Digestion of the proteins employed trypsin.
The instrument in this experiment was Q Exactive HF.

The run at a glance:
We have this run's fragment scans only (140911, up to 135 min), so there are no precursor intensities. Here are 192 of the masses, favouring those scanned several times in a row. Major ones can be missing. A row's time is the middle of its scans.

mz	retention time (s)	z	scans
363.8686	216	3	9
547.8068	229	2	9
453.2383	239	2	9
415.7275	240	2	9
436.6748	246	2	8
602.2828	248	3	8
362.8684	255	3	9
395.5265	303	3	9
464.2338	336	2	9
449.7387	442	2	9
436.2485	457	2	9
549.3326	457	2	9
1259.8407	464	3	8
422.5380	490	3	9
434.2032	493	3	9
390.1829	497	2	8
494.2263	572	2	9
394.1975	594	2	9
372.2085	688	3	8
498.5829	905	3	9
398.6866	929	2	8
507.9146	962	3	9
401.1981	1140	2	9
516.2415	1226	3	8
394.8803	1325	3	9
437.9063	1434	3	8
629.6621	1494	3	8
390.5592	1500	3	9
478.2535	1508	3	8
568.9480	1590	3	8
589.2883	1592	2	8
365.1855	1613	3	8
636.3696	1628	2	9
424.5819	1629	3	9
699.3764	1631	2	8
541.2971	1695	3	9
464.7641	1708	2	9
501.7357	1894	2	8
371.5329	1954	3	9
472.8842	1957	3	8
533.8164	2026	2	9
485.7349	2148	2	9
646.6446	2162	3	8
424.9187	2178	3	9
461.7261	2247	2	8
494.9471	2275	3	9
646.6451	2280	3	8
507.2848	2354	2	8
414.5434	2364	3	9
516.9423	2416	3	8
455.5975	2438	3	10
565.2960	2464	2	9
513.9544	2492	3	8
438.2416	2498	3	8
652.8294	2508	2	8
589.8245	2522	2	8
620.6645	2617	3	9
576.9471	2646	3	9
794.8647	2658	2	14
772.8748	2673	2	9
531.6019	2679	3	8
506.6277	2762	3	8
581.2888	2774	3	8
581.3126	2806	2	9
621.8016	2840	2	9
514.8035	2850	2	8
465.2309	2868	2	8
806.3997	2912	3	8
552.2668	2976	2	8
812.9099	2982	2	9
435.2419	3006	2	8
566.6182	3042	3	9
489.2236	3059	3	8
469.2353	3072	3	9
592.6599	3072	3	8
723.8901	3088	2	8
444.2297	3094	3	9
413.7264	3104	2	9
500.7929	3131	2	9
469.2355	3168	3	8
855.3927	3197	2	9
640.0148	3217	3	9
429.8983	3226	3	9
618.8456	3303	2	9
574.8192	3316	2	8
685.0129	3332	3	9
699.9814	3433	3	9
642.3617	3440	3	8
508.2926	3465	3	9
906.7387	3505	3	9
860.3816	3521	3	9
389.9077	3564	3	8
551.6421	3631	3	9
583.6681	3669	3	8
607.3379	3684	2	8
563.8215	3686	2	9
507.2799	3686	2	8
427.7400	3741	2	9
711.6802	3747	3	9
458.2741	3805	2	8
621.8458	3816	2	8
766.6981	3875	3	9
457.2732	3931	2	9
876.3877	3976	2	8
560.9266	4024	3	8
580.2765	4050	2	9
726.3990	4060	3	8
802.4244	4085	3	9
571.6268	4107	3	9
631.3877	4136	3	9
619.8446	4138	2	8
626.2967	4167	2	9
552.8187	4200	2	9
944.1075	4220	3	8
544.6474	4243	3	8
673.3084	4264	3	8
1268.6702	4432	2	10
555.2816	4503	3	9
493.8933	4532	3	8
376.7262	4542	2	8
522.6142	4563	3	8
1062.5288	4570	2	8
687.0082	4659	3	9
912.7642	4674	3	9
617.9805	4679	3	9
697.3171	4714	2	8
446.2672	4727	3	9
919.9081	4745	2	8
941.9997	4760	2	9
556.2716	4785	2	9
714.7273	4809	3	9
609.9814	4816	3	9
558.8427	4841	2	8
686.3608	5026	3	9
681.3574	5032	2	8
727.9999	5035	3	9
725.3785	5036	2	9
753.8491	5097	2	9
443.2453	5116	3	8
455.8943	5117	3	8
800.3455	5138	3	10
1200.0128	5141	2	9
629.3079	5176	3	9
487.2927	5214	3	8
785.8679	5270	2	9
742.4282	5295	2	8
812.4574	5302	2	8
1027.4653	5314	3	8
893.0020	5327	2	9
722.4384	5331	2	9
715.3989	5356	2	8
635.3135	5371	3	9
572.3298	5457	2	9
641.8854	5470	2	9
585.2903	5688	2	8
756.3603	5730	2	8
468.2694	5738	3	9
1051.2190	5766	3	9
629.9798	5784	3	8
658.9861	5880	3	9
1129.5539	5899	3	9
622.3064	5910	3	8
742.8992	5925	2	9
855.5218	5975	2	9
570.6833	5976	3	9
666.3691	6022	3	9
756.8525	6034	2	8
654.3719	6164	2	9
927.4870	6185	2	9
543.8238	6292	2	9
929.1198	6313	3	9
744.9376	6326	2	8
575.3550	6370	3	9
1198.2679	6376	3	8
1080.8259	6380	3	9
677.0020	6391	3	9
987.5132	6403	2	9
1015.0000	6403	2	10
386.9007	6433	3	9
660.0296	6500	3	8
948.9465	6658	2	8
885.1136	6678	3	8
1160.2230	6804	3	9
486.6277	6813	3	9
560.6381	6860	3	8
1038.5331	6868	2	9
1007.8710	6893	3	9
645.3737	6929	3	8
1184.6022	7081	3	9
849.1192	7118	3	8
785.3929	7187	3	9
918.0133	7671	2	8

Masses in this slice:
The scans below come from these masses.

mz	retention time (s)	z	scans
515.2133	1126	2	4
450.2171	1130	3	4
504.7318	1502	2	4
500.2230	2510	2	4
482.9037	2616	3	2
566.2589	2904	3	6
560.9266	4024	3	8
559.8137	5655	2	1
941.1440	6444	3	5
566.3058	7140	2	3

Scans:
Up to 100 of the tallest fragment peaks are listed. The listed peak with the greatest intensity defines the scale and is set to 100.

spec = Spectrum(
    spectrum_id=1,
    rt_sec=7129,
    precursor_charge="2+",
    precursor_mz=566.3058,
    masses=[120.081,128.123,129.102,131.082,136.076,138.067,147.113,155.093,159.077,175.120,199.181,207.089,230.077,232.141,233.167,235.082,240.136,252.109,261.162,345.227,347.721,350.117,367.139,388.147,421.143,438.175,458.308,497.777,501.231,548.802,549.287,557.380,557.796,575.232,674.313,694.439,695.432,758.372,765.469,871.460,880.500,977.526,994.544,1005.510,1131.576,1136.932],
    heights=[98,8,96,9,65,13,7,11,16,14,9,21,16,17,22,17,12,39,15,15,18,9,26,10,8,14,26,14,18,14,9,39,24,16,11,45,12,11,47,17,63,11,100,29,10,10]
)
Shortlist:
  HNDAHVILGR (secure)
Labelled peaks: 175.120 -> y1+, 230.077 -> internal-ND, 232.141 -> y2+, 235.082 -> b2-NH3+, 252.109 -> b2+, 345.227 -> y3+, 347.721 -> y6++, 367.139 -> b3+, 421.143 -> b4-NH3+, 438.175 -> b4+, 458.308 -> y4+, 497.777 -> y9++, 557.380 -> y5+, 557.796 -> precursor-NH3++, 575.232 -> b5+, 674.313 -> b6+, 694.439 -> y6+, 765.469 -> y7+, 880.500 -> y8+, 977.526 -> y9-NH3+, 994.544 -> y9+

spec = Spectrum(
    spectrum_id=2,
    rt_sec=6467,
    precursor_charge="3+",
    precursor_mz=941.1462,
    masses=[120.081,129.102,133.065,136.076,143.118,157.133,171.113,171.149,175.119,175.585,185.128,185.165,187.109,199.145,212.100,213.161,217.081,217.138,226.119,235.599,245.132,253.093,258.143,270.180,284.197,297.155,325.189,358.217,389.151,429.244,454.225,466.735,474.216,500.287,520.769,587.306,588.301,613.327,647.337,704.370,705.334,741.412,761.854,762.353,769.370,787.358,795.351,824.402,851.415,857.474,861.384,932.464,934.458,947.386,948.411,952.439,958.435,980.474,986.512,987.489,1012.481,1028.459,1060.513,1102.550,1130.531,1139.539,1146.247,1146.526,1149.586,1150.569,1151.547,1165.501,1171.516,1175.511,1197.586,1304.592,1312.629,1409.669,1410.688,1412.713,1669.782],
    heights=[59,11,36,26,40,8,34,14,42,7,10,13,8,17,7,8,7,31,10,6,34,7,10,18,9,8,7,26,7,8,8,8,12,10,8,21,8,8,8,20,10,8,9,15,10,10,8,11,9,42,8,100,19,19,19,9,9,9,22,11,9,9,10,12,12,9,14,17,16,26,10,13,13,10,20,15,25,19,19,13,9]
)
Shortlist: none found

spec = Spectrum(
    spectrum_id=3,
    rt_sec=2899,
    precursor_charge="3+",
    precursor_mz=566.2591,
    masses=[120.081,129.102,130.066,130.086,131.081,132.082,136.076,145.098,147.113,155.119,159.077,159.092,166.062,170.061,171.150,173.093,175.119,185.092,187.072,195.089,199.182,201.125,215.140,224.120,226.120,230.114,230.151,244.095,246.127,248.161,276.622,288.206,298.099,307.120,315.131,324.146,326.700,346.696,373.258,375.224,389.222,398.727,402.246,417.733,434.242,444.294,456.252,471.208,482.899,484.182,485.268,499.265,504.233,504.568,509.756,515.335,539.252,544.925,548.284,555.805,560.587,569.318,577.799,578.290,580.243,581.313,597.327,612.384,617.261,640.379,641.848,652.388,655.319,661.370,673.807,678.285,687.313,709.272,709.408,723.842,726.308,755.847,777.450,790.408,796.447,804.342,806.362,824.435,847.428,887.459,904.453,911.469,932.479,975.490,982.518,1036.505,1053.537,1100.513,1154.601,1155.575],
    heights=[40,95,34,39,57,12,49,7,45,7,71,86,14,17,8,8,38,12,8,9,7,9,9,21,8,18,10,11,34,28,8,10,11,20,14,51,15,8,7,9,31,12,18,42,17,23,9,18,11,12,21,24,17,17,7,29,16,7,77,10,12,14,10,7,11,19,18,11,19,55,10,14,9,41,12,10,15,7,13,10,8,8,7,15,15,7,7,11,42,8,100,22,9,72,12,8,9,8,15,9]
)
Shortlist:
  WHC[Carbamidomethyl]IEM[Oxidation]DKFWTK (secure)
Labelled peaks: 120.081 -> F immonium, 129.102 -> y1-H2O+, 130.086 -> y1-NH3+, 147.113 -> y1+, 159.092 -> W immonium, 230.151 -> y2-H2O+, 248.161 -> y2+, 324.146 -> b2+, 346.696 -> y5-NH3++, 434.242 -> y3+, 484.182 -> b3+, 504.233 -> y11+++, 504.568 -> y11+++ isotope, 544.925 -> precursor-CH4SO+++, 560.587 -> precursor-NH3+++, 581.313 -> y4+, 655.319 -> y10-CH4SO++, 687.313 -> y10++, 709.408 -> y5+, 726.308 -> b5+, 755.847 -> y11++, 824.435 -> y6+, 1100.513 -> y8+

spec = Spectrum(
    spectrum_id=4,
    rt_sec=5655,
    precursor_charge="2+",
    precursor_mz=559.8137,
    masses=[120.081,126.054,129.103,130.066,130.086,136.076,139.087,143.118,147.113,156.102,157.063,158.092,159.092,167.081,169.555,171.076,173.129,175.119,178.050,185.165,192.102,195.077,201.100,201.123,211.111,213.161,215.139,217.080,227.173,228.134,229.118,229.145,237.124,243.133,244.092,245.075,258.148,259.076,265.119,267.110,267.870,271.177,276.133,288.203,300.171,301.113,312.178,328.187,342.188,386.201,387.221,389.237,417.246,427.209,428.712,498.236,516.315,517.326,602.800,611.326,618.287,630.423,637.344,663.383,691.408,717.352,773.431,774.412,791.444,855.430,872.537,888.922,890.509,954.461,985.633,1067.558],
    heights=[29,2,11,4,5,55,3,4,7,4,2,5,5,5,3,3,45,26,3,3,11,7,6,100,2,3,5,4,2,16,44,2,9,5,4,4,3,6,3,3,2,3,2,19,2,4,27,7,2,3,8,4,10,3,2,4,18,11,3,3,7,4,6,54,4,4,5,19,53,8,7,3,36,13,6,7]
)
Shortlist:
  DIVQFVELR (secure)
Labelled peaks: 120.081 -> F immonium, 158.092 -> y1-NH3+, 175.119 -> y1+, 185.165 -> internal-IV-CO, 201.123 -> a2+, 211.111 -> b2-H2O+, 213.161 -> internal-IV, 215.139 -> internal-EL-CO, 228.134 -> internal-VQ, 229.118 -> b2+, 243.133 -> internal-EL, 271.177 -> y2-NH3+, 276.133 -> internal-QF, 288.203 -> y2+, 328.187 -> b3+, 387.221 -> y6-H2O++, 417.246 -> y3+, 516.315 -> y4+, 663.383 -> y5+, 773.431 -> y6-H2O+, 774.412 -> y6-NH3+, 791.444 -> y6+, 890.509 -> y7+

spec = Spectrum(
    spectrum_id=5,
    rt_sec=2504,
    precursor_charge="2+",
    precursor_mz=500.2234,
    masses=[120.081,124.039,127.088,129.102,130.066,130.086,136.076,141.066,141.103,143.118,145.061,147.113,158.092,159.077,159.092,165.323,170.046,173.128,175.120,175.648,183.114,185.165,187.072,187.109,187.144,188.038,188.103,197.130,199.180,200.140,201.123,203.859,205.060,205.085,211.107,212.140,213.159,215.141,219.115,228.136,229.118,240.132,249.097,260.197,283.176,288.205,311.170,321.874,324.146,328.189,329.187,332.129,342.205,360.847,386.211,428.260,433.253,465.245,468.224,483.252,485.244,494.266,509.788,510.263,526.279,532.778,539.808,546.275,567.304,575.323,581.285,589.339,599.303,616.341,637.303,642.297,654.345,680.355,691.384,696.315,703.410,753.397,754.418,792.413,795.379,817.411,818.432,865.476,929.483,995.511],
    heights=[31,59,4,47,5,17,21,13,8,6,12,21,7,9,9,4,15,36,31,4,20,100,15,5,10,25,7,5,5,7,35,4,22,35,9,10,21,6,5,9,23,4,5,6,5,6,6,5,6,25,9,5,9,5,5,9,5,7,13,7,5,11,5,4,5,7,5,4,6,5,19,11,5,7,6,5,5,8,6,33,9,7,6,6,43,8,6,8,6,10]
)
Shortlist: no confident match

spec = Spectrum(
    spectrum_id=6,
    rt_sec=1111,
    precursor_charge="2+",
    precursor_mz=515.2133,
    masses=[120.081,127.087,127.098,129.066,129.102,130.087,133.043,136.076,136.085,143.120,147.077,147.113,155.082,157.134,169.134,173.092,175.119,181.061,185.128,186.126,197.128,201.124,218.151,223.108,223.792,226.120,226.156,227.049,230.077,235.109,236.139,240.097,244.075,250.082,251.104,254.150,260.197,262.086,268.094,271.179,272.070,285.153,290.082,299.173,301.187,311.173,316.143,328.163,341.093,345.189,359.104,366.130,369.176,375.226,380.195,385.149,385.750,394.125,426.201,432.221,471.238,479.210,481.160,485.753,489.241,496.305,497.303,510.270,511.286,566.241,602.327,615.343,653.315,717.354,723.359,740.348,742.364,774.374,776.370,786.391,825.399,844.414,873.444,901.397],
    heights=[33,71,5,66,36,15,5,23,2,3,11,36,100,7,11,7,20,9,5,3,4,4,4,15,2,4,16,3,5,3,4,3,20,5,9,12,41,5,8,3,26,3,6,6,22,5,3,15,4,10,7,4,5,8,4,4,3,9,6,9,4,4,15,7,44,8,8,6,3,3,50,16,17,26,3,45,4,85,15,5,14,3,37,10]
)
Shortlist:
  EC[Carbamidomethyl]SYDDIK (probable)
Labelled peaks: 129.102 -> y1-H2O+, 130.087 -> y1-NH3+, 133.043 -> C(cam) immonium, 136.076 -> Y immonium, 147.113 -> y1+, 260.197 -> y2+, 262.086 -> a2+, 272.070 -> b2-H2O+, 290.082 -> b2+, 359.104 -> b3-H2O+, 375.226 -> y3+, 653.315 -> y5+, 740.348 -> y6+

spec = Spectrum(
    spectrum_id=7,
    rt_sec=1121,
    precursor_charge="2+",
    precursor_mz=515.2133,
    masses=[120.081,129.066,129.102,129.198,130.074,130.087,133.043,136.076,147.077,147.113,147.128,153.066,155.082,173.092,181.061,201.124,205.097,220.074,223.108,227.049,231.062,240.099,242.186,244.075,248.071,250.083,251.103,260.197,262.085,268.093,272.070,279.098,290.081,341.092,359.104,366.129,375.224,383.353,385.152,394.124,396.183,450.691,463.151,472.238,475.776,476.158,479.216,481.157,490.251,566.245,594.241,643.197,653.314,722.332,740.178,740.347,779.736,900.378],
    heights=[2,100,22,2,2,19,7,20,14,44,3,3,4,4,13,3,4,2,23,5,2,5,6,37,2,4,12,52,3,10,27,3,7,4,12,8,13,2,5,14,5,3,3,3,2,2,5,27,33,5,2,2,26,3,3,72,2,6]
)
The same precursor as scan 6 and at about the same time. Recurring here: that scan's b2+, y1+, y2+, y3+, y5+ and y6+.
Shortlist:
  EC[Carbamidomethyl]SYDDIK (secure)
Labelled peaks: 129.102 -> y1-H2O+, 130.087 -> y1-NH3+, 133.043 -> C(cam) immonium, 136.076 -> Y immonium, 147.113 -> y1+, 220.074 -> internal-C[Carbamidomethyl]S-CO, 223.108 -> internal-SY-CO, 231.062 -> internal-DD, 242.186 -> y2-H2O+, 248.071 -> internal-C[Carbamidomethyl]S, 251.103 -> internal-SY, 260.197 -> y2+, 262.085 -> a2+, 272.070 -> b2-H2O+, 279.098 -> internal-YD, 290.081 -> b2+, 359.104 -> b3-H2O+, 366.129 -> internal-SYD, 375.224 -> y3+, 394.124 -> internal-YDD, 450.691 -> y7++, 472.238 -> y4-H2O+, 481.157 -> internal-SYDD, 490.251 -> y4+, 653.314 -> y5+, 722.332 -> y6-H2O+, 740.347 -> y6+, 900.378 -> y7+

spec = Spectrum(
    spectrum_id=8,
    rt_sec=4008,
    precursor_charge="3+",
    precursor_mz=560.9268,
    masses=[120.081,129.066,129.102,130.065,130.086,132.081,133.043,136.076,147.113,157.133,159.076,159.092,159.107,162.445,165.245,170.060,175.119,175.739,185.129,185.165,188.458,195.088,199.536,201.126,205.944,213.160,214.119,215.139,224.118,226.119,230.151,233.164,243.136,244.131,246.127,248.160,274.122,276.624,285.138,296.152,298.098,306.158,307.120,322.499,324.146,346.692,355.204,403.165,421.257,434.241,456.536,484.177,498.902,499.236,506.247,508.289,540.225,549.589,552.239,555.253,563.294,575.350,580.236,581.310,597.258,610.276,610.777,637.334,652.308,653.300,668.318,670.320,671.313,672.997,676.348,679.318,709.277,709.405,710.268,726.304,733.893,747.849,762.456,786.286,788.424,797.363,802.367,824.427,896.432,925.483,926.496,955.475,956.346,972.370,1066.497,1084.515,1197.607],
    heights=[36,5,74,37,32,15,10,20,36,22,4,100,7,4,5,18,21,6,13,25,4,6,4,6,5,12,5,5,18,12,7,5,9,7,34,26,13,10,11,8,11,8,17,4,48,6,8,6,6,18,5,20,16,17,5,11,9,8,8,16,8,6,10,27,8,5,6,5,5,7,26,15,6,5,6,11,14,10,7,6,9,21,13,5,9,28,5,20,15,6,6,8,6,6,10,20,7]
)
Relative to scan 3, the neutral mass is about 16.00 Da lighter. Shared peaks include scan 3's b3+, b5+, y1+, y2+, y3+, y4+, y5+ and y6+. Shifted by that mass, divided by the ion's charge: that scan's y8+ to 1084.515, y10++ to 679.318, y11++ to 747.849, y11+++ to 498.902.
Shortlist:
  WHC[Carbamidomethyl]IEMDKFWTK (secure)
Labelled peaks: 120.081 -> F immonium, 129.102 -> y1-H2O+, 130.086 -> y1-NH3+, 133.043 -> C(cam) immonium, 147.113 -> y1+, 159.092 -> W immonium, 215.139 -> internal-IE-CO, 230.151 -> y2-H2O+, 243.136 -> internal-IE, 244.131 -> internal-DK, 246.127 -> internal-C[Carbamidomethyl]I-CO, 248.160 -> y2+, 274.122 -> internal-C[Carbamidomethyl]I, 296.152 -> a2+, 298.098 -> internal-HC[Carbamidomethyl], 324.146 -> b2+, 346.692 -> y5-NH3++, 355.204 -> y5++, 403.165 -> internal-C[Carbamidomethyl]IE, 434.241 -> y3+, 484.177 -> b3+, 498.902 -> y11+++, 499.236 -> y11+++ isotope, 540.225 -> internal-HC[Carbamidomethyl]IE, 555.253 -> precursor-NH3+++, 563.294 -> y4-H2O+, 581.310 -> y4+, 597.258 -> b4+, 670.320 -> y10-H2O++, 679.318 -> y10++, 709.405 -> y5+, 726.304 -> b5+, 747.849 -> y11++, 824.427 -> y6+, 955.475 -> y7+, 972.370 -> b7+, 1066.497 -> y8-H2O+, 1084.515 -> y8+, 1197.607 -> y9+

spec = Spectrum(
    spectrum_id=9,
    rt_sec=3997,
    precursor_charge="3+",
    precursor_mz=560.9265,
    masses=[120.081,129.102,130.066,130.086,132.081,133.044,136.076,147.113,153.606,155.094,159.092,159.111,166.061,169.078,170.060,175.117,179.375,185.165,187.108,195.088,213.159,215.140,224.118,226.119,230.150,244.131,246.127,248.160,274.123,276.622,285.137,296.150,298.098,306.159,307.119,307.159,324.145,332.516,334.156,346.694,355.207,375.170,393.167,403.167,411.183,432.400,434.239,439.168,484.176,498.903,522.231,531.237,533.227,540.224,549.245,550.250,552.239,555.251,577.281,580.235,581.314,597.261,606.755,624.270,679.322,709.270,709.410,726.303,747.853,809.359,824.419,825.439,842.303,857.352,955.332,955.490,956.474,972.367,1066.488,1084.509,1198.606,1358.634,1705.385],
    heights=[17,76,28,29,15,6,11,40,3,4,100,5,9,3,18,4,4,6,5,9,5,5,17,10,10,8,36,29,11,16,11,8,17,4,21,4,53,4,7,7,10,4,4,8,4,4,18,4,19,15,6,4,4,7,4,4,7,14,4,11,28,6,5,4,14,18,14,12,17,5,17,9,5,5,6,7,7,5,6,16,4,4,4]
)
The same precursor as scan 8 and at about the same time. The peaks in common include that scan's y4+, y5+, y5++, y6+, y8+, y10++, y11++ and y11+++.
Shortlist:
  WHC[Carbamidomethyl]IEMDKFWTK (secure)
Labelled peaks: 120.081 -> F immonium, 129.102 -> y1-H2O+, 130.086 -> y1-NH3+, 133.044 -> C(cam) immonium, 147.113 -> y1+, 159.092 -> W immonium, 230.150 -> y2-H2O+, 244.131 -> internal-DK, 246.127 -> internal-C[Carbamidomethyl]I-CO, 248.160 -> y2+, 274.123 -> internal-C[Carbamidomethyl]I, 296.150 -> a2+, 298.098 -> internal-HC[Carbamidomethyl], 306.159 -> internal-FW-CO, 324.145 -> b2+, 334.156 -> internal-FW, 346.694 -> y5-NH3++, 355.207 -> y5++, 375.170 -> internal-MDK, 403.167 -> internal-C[Carbamidomethyl]IE, 411.183 -> internal-HC[Carbamidomethyl]I, 434.239 -> y3+, 484.176 -> b3+, 498.903 -> y11+++, 540.224 -> internal-HC[Carbamidomethyl]IE, 555.251 -> precursor-NH3+++, 577.281 -> internal-DKFW, 581.314 -> y4+, 597.261 -> b4+, 624.270 -> b9++, 679.322 -> y10++, 709.410 -> y5+, 726.303 -> b5+, 747.853 -> y11++, 824.419 -> y6+, 857.352 -> b6+, 972.367 -> b7+, 1066.488 -> y8-H2O+, 1084.509 -> y8+

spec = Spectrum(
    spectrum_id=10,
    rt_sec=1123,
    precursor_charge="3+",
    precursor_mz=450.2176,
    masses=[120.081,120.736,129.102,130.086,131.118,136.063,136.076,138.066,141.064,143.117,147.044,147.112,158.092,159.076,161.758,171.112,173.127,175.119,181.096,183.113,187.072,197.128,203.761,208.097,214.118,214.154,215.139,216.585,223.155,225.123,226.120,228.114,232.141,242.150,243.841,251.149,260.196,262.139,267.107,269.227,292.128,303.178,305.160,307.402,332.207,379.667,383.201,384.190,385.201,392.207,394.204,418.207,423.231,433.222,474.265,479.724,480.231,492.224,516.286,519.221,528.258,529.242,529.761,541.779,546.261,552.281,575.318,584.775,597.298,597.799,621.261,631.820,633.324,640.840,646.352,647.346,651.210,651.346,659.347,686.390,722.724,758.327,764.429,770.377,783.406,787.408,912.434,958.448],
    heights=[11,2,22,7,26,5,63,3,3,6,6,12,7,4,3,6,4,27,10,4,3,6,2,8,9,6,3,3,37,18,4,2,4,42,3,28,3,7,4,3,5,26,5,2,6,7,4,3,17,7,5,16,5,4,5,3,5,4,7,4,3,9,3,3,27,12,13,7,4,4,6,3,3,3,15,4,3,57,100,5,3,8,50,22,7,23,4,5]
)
Shortlist:
  YQVSIHETEDK (probable)
Labelled peaks: 129.102 -> y1-H2O+, 130.086 -> y1-NH3+, 136.076 -> Y immonium, 147.112 -> y1+, 262.139 -> y2+, 292.128 -> b2+, 379.667 -> y6++, 479.724 -> y8++, 492.224 -> y4+, 584.775 -> y10-NH3++, 621.261 -> y5+, 758.327 -> y6+, 958.448 -> b8+

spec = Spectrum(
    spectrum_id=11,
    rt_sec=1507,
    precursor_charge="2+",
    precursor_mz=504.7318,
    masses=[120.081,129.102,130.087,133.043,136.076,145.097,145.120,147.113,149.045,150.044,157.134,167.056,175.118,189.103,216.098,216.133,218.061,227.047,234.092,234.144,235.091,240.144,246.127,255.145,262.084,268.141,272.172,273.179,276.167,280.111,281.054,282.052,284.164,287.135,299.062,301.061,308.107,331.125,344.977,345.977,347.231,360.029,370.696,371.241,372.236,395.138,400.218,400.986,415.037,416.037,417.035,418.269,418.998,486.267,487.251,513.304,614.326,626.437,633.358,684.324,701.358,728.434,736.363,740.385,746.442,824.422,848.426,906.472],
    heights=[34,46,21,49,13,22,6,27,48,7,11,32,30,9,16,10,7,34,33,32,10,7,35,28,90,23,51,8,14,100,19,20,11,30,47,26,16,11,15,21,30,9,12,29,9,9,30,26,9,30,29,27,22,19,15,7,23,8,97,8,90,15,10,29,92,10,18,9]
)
Shortlist:
  C[Carbamidomethyl]FSQDVPR (secure)
Labelled peaks: 120.081 -> F immonium, 133.043 -> a1+, 175.118 -> y1+, 255.145 -> y2-NH3+, 272.172 -> y2+, 280.111 -> a2+, 308.107 -> b2+, 331.125 -> internal-SQD, 371.241 -> y3+, 395.138 -> b3+, 486.267 -> y4+, 614.326 -> y5+, 701.358 -> y6+, 848.426 -> y7+
Apparently also in the isolation window: TC[Carbamidomethyl]ISQALSK (2+, m/z 504.26): 147.113 -> y1+, 234.144 -> y2+, 262.084 -> b2+, 347.231 -> y3+, 418.269 -> y4+, 633.358 -> y6+, 746.442 -> y7+, 906.472 -> y8+

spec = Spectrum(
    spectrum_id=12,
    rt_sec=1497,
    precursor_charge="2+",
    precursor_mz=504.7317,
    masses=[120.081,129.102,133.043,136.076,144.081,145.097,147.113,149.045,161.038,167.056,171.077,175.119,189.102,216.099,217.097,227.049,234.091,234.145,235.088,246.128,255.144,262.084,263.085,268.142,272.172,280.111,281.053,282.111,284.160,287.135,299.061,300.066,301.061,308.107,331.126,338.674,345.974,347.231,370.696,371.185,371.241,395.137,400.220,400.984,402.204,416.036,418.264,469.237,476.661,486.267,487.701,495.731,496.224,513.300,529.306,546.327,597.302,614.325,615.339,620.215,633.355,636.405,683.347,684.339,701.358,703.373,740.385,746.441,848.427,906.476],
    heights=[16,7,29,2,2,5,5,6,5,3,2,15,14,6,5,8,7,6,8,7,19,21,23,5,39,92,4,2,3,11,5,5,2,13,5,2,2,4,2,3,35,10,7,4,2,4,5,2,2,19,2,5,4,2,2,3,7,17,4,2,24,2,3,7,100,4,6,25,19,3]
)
The same precursor as scan 11 and at about the same time. Shared peaks include that scan's b3+, y1+, y2+, y3+, y4+, y5+, y6+ and y7+.
Shortlist:
  C[Carbamidomethyl]FSQDVPR (secure)
Labelled peaks: 120.081 -> F immonium, 133.043 -> a1+, 175.119 -> y1+, 216.099 -> internal-SQ, 255.144 -> y2-NH3+, 272.172 -> y2+, 280.111 -> a2+, 308.107 -> b2+, 331.126 -> internal-SQD, 371.241 -> y3+, 395.137 -> b3+, 469.237 -> y4-NH3+, 486.267 -> y4+, 495.731 -> precursor-H2O++, 496.224 -> precursor-NH3++, 597.302 -> y5-NH3+, 614.325 -> y5+, 620.215 -> b5-H2O+, 683.347 -> y6-H2O+, 701.358 -> y6+, 848.427 -> y7+
Apparently also in the isolation window: TC[Carbamidomethyl]ISQALSK (2+, m/z 504.26): 147.113 -> y1+, 234.145 -> y2+, 262.084 -> b2+, 347.231 -> y3+, 418.264 -> y4+, 546.327 -> y5+, 633.355 -> y6+, 746.441 -> y7+, 906.476 -> y8+

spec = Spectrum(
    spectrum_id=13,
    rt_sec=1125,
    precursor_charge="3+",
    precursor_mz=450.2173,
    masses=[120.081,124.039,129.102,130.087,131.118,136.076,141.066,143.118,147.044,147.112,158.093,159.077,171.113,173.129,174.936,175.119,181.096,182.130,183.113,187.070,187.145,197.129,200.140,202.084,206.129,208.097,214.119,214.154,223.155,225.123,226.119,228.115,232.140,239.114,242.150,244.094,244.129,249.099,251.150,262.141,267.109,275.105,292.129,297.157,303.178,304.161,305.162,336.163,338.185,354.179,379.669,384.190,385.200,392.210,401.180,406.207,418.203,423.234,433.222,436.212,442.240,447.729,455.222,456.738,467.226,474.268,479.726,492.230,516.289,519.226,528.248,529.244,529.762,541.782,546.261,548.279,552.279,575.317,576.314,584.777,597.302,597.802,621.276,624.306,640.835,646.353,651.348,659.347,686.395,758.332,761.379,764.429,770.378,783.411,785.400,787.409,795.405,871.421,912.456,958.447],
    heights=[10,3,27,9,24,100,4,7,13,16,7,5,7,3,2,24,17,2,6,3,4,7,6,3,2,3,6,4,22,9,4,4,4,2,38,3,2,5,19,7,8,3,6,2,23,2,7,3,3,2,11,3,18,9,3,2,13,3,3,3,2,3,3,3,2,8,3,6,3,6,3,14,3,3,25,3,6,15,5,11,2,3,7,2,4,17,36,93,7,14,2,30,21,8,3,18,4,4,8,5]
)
The same precursor as scan 10 and at about the same time. Shared peaks include that scan's b2+, y1+, y2+, y4+, y5+, y6+ and y6++.
Shortlist:
  YQVSIHETEDK (secure)
Labelled peaks: 129.102 -> y1-H2O+, 130.087 -> y1-NH3+, 136.076 -> Y immonium, 147.112 -> y1+, 244.129 -> y2-H2O+, 262.141 -> y2+, 275.105 -> b2-NH3+, 292.129 -> b2+, 379.669 -> y6++, 436.212 -> y7++, 467.226 -> internal-SIHE, 492.230 -> y4+, 584.777 -> y10-NH3++, 621.276 -> y5+, 758.332 -> y6+, 871.421 -> y7+

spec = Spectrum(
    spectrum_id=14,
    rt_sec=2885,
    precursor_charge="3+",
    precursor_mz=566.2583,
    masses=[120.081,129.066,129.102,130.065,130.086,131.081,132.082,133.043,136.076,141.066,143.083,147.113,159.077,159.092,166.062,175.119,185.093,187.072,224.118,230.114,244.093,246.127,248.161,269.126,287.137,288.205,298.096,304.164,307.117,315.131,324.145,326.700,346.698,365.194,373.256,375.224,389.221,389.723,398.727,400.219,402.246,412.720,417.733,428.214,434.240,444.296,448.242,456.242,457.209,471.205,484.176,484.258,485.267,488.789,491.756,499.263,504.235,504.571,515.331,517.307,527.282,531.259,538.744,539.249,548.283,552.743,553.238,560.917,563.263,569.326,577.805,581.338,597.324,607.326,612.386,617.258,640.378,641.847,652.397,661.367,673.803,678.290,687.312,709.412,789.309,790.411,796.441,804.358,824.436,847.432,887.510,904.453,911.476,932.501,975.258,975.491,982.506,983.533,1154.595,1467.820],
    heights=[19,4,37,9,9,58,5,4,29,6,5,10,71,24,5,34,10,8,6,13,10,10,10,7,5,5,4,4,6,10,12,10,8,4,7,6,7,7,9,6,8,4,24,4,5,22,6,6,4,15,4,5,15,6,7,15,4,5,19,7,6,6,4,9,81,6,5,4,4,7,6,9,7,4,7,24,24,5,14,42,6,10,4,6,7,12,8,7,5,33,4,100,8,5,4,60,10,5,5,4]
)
The same precursor as scan 3 and at about the same time. Recurring here: that scan's b3+, y1+, y2+, y3+, y5+, y6+, y10++ and y11+++.
Shortlist:
  WHC[Carbamidomethyl]IEM[Oxidation]DKFWTK (probable)
Labelled peaks: 120.081 -> F immonium, 129.102 -> y1-H2O+, 130.086 -> y1-NH3+, 133.043 -> C(cam) immonium, 147.113 -> y1+, 159.092 -> W immonium, 248.161 -> y2+, 324.145 -> b2+, 346.698 -> y5-NH3++, 412.720 -> y6++, 434.240 -> y3+, 484.176 -> b3+, 504.235 -> y11+++, 504.571 -> y11+++ isotope, 687.312 -> y10++, 709.412 -> y5+, 824.436 -> y6+

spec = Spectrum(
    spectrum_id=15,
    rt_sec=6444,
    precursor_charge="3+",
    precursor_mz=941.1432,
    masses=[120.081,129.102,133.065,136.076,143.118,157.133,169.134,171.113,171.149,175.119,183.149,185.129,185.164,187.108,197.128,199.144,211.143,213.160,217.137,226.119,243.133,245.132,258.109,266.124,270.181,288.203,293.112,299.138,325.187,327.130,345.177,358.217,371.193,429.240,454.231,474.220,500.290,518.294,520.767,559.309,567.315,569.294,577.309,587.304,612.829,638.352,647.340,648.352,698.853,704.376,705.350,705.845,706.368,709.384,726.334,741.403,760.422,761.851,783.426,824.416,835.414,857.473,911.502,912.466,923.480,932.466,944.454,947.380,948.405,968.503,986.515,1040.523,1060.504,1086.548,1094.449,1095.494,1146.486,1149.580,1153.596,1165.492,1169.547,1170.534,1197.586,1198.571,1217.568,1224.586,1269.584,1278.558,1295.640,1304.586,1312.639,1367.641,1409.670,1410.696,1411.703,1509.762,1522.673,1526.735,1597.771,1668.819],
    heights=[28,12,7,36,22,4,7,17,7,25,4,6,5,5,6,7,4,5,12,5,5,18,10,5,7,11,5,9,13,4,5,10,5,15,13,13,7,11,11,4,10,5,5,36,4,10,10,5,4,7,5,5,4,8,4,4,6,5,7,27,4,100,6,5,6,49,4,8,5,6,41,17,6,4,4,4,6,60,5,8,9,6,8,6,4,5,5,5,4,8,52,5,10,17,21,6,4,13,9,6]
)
Shortlist: none found

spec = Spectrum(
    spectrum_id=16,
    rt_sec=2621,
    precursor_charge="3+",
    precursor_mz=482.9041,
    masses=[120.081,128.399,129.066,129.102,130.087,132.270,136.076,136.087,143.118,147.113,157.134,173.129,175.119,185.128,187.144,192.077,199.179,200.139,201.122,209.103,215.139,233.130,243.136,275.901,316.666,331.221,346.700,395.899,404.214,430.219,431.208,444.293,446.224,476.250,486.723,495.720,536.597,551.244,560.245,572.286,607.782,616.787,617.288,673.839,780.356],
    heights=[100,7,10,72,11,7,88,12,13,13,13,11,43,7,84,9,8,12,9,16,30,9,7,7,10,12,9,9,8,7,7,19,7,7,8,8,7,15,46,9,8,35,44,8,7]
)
Shortlist:
  TLIEEGGDWDRR (secure)
Labelled peaks: 175.119 -> y1+, 187.144 -> a2+, 215.139 -> b2+, 316.666 -> y4++, 331.221 -> y2+, 486.723 -> y8-H2O++, 495.720 -> y8++, 551.244 -> y9-H2O++, 560.245 -> y9++, 607.782 -> y10-H2O++, 616.787 -> y10++, 617.288 -> y10++ isotope

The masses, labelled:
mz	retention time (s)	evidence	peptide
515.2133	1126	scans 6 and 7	EC[Carbamidomethyl]SYDDIK
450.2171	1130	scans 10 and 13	YQVSIHETEDK
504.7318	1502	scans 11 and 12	C[Carbamidomethyl]FSQDVPR
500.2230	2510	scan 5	no label
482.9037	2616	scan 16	TLIEEGGDWDRR
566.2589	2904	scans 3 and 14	WHC[Carbamidomethyl]IEM[Oxidation]DKFWTK
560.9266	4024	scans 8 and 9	WHC[Carbamidomethyl]IEMDKFWTK
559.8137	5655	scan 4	DIVQFVELR
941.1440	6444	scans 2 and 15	no label
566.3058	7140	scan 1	HNDAHVILGR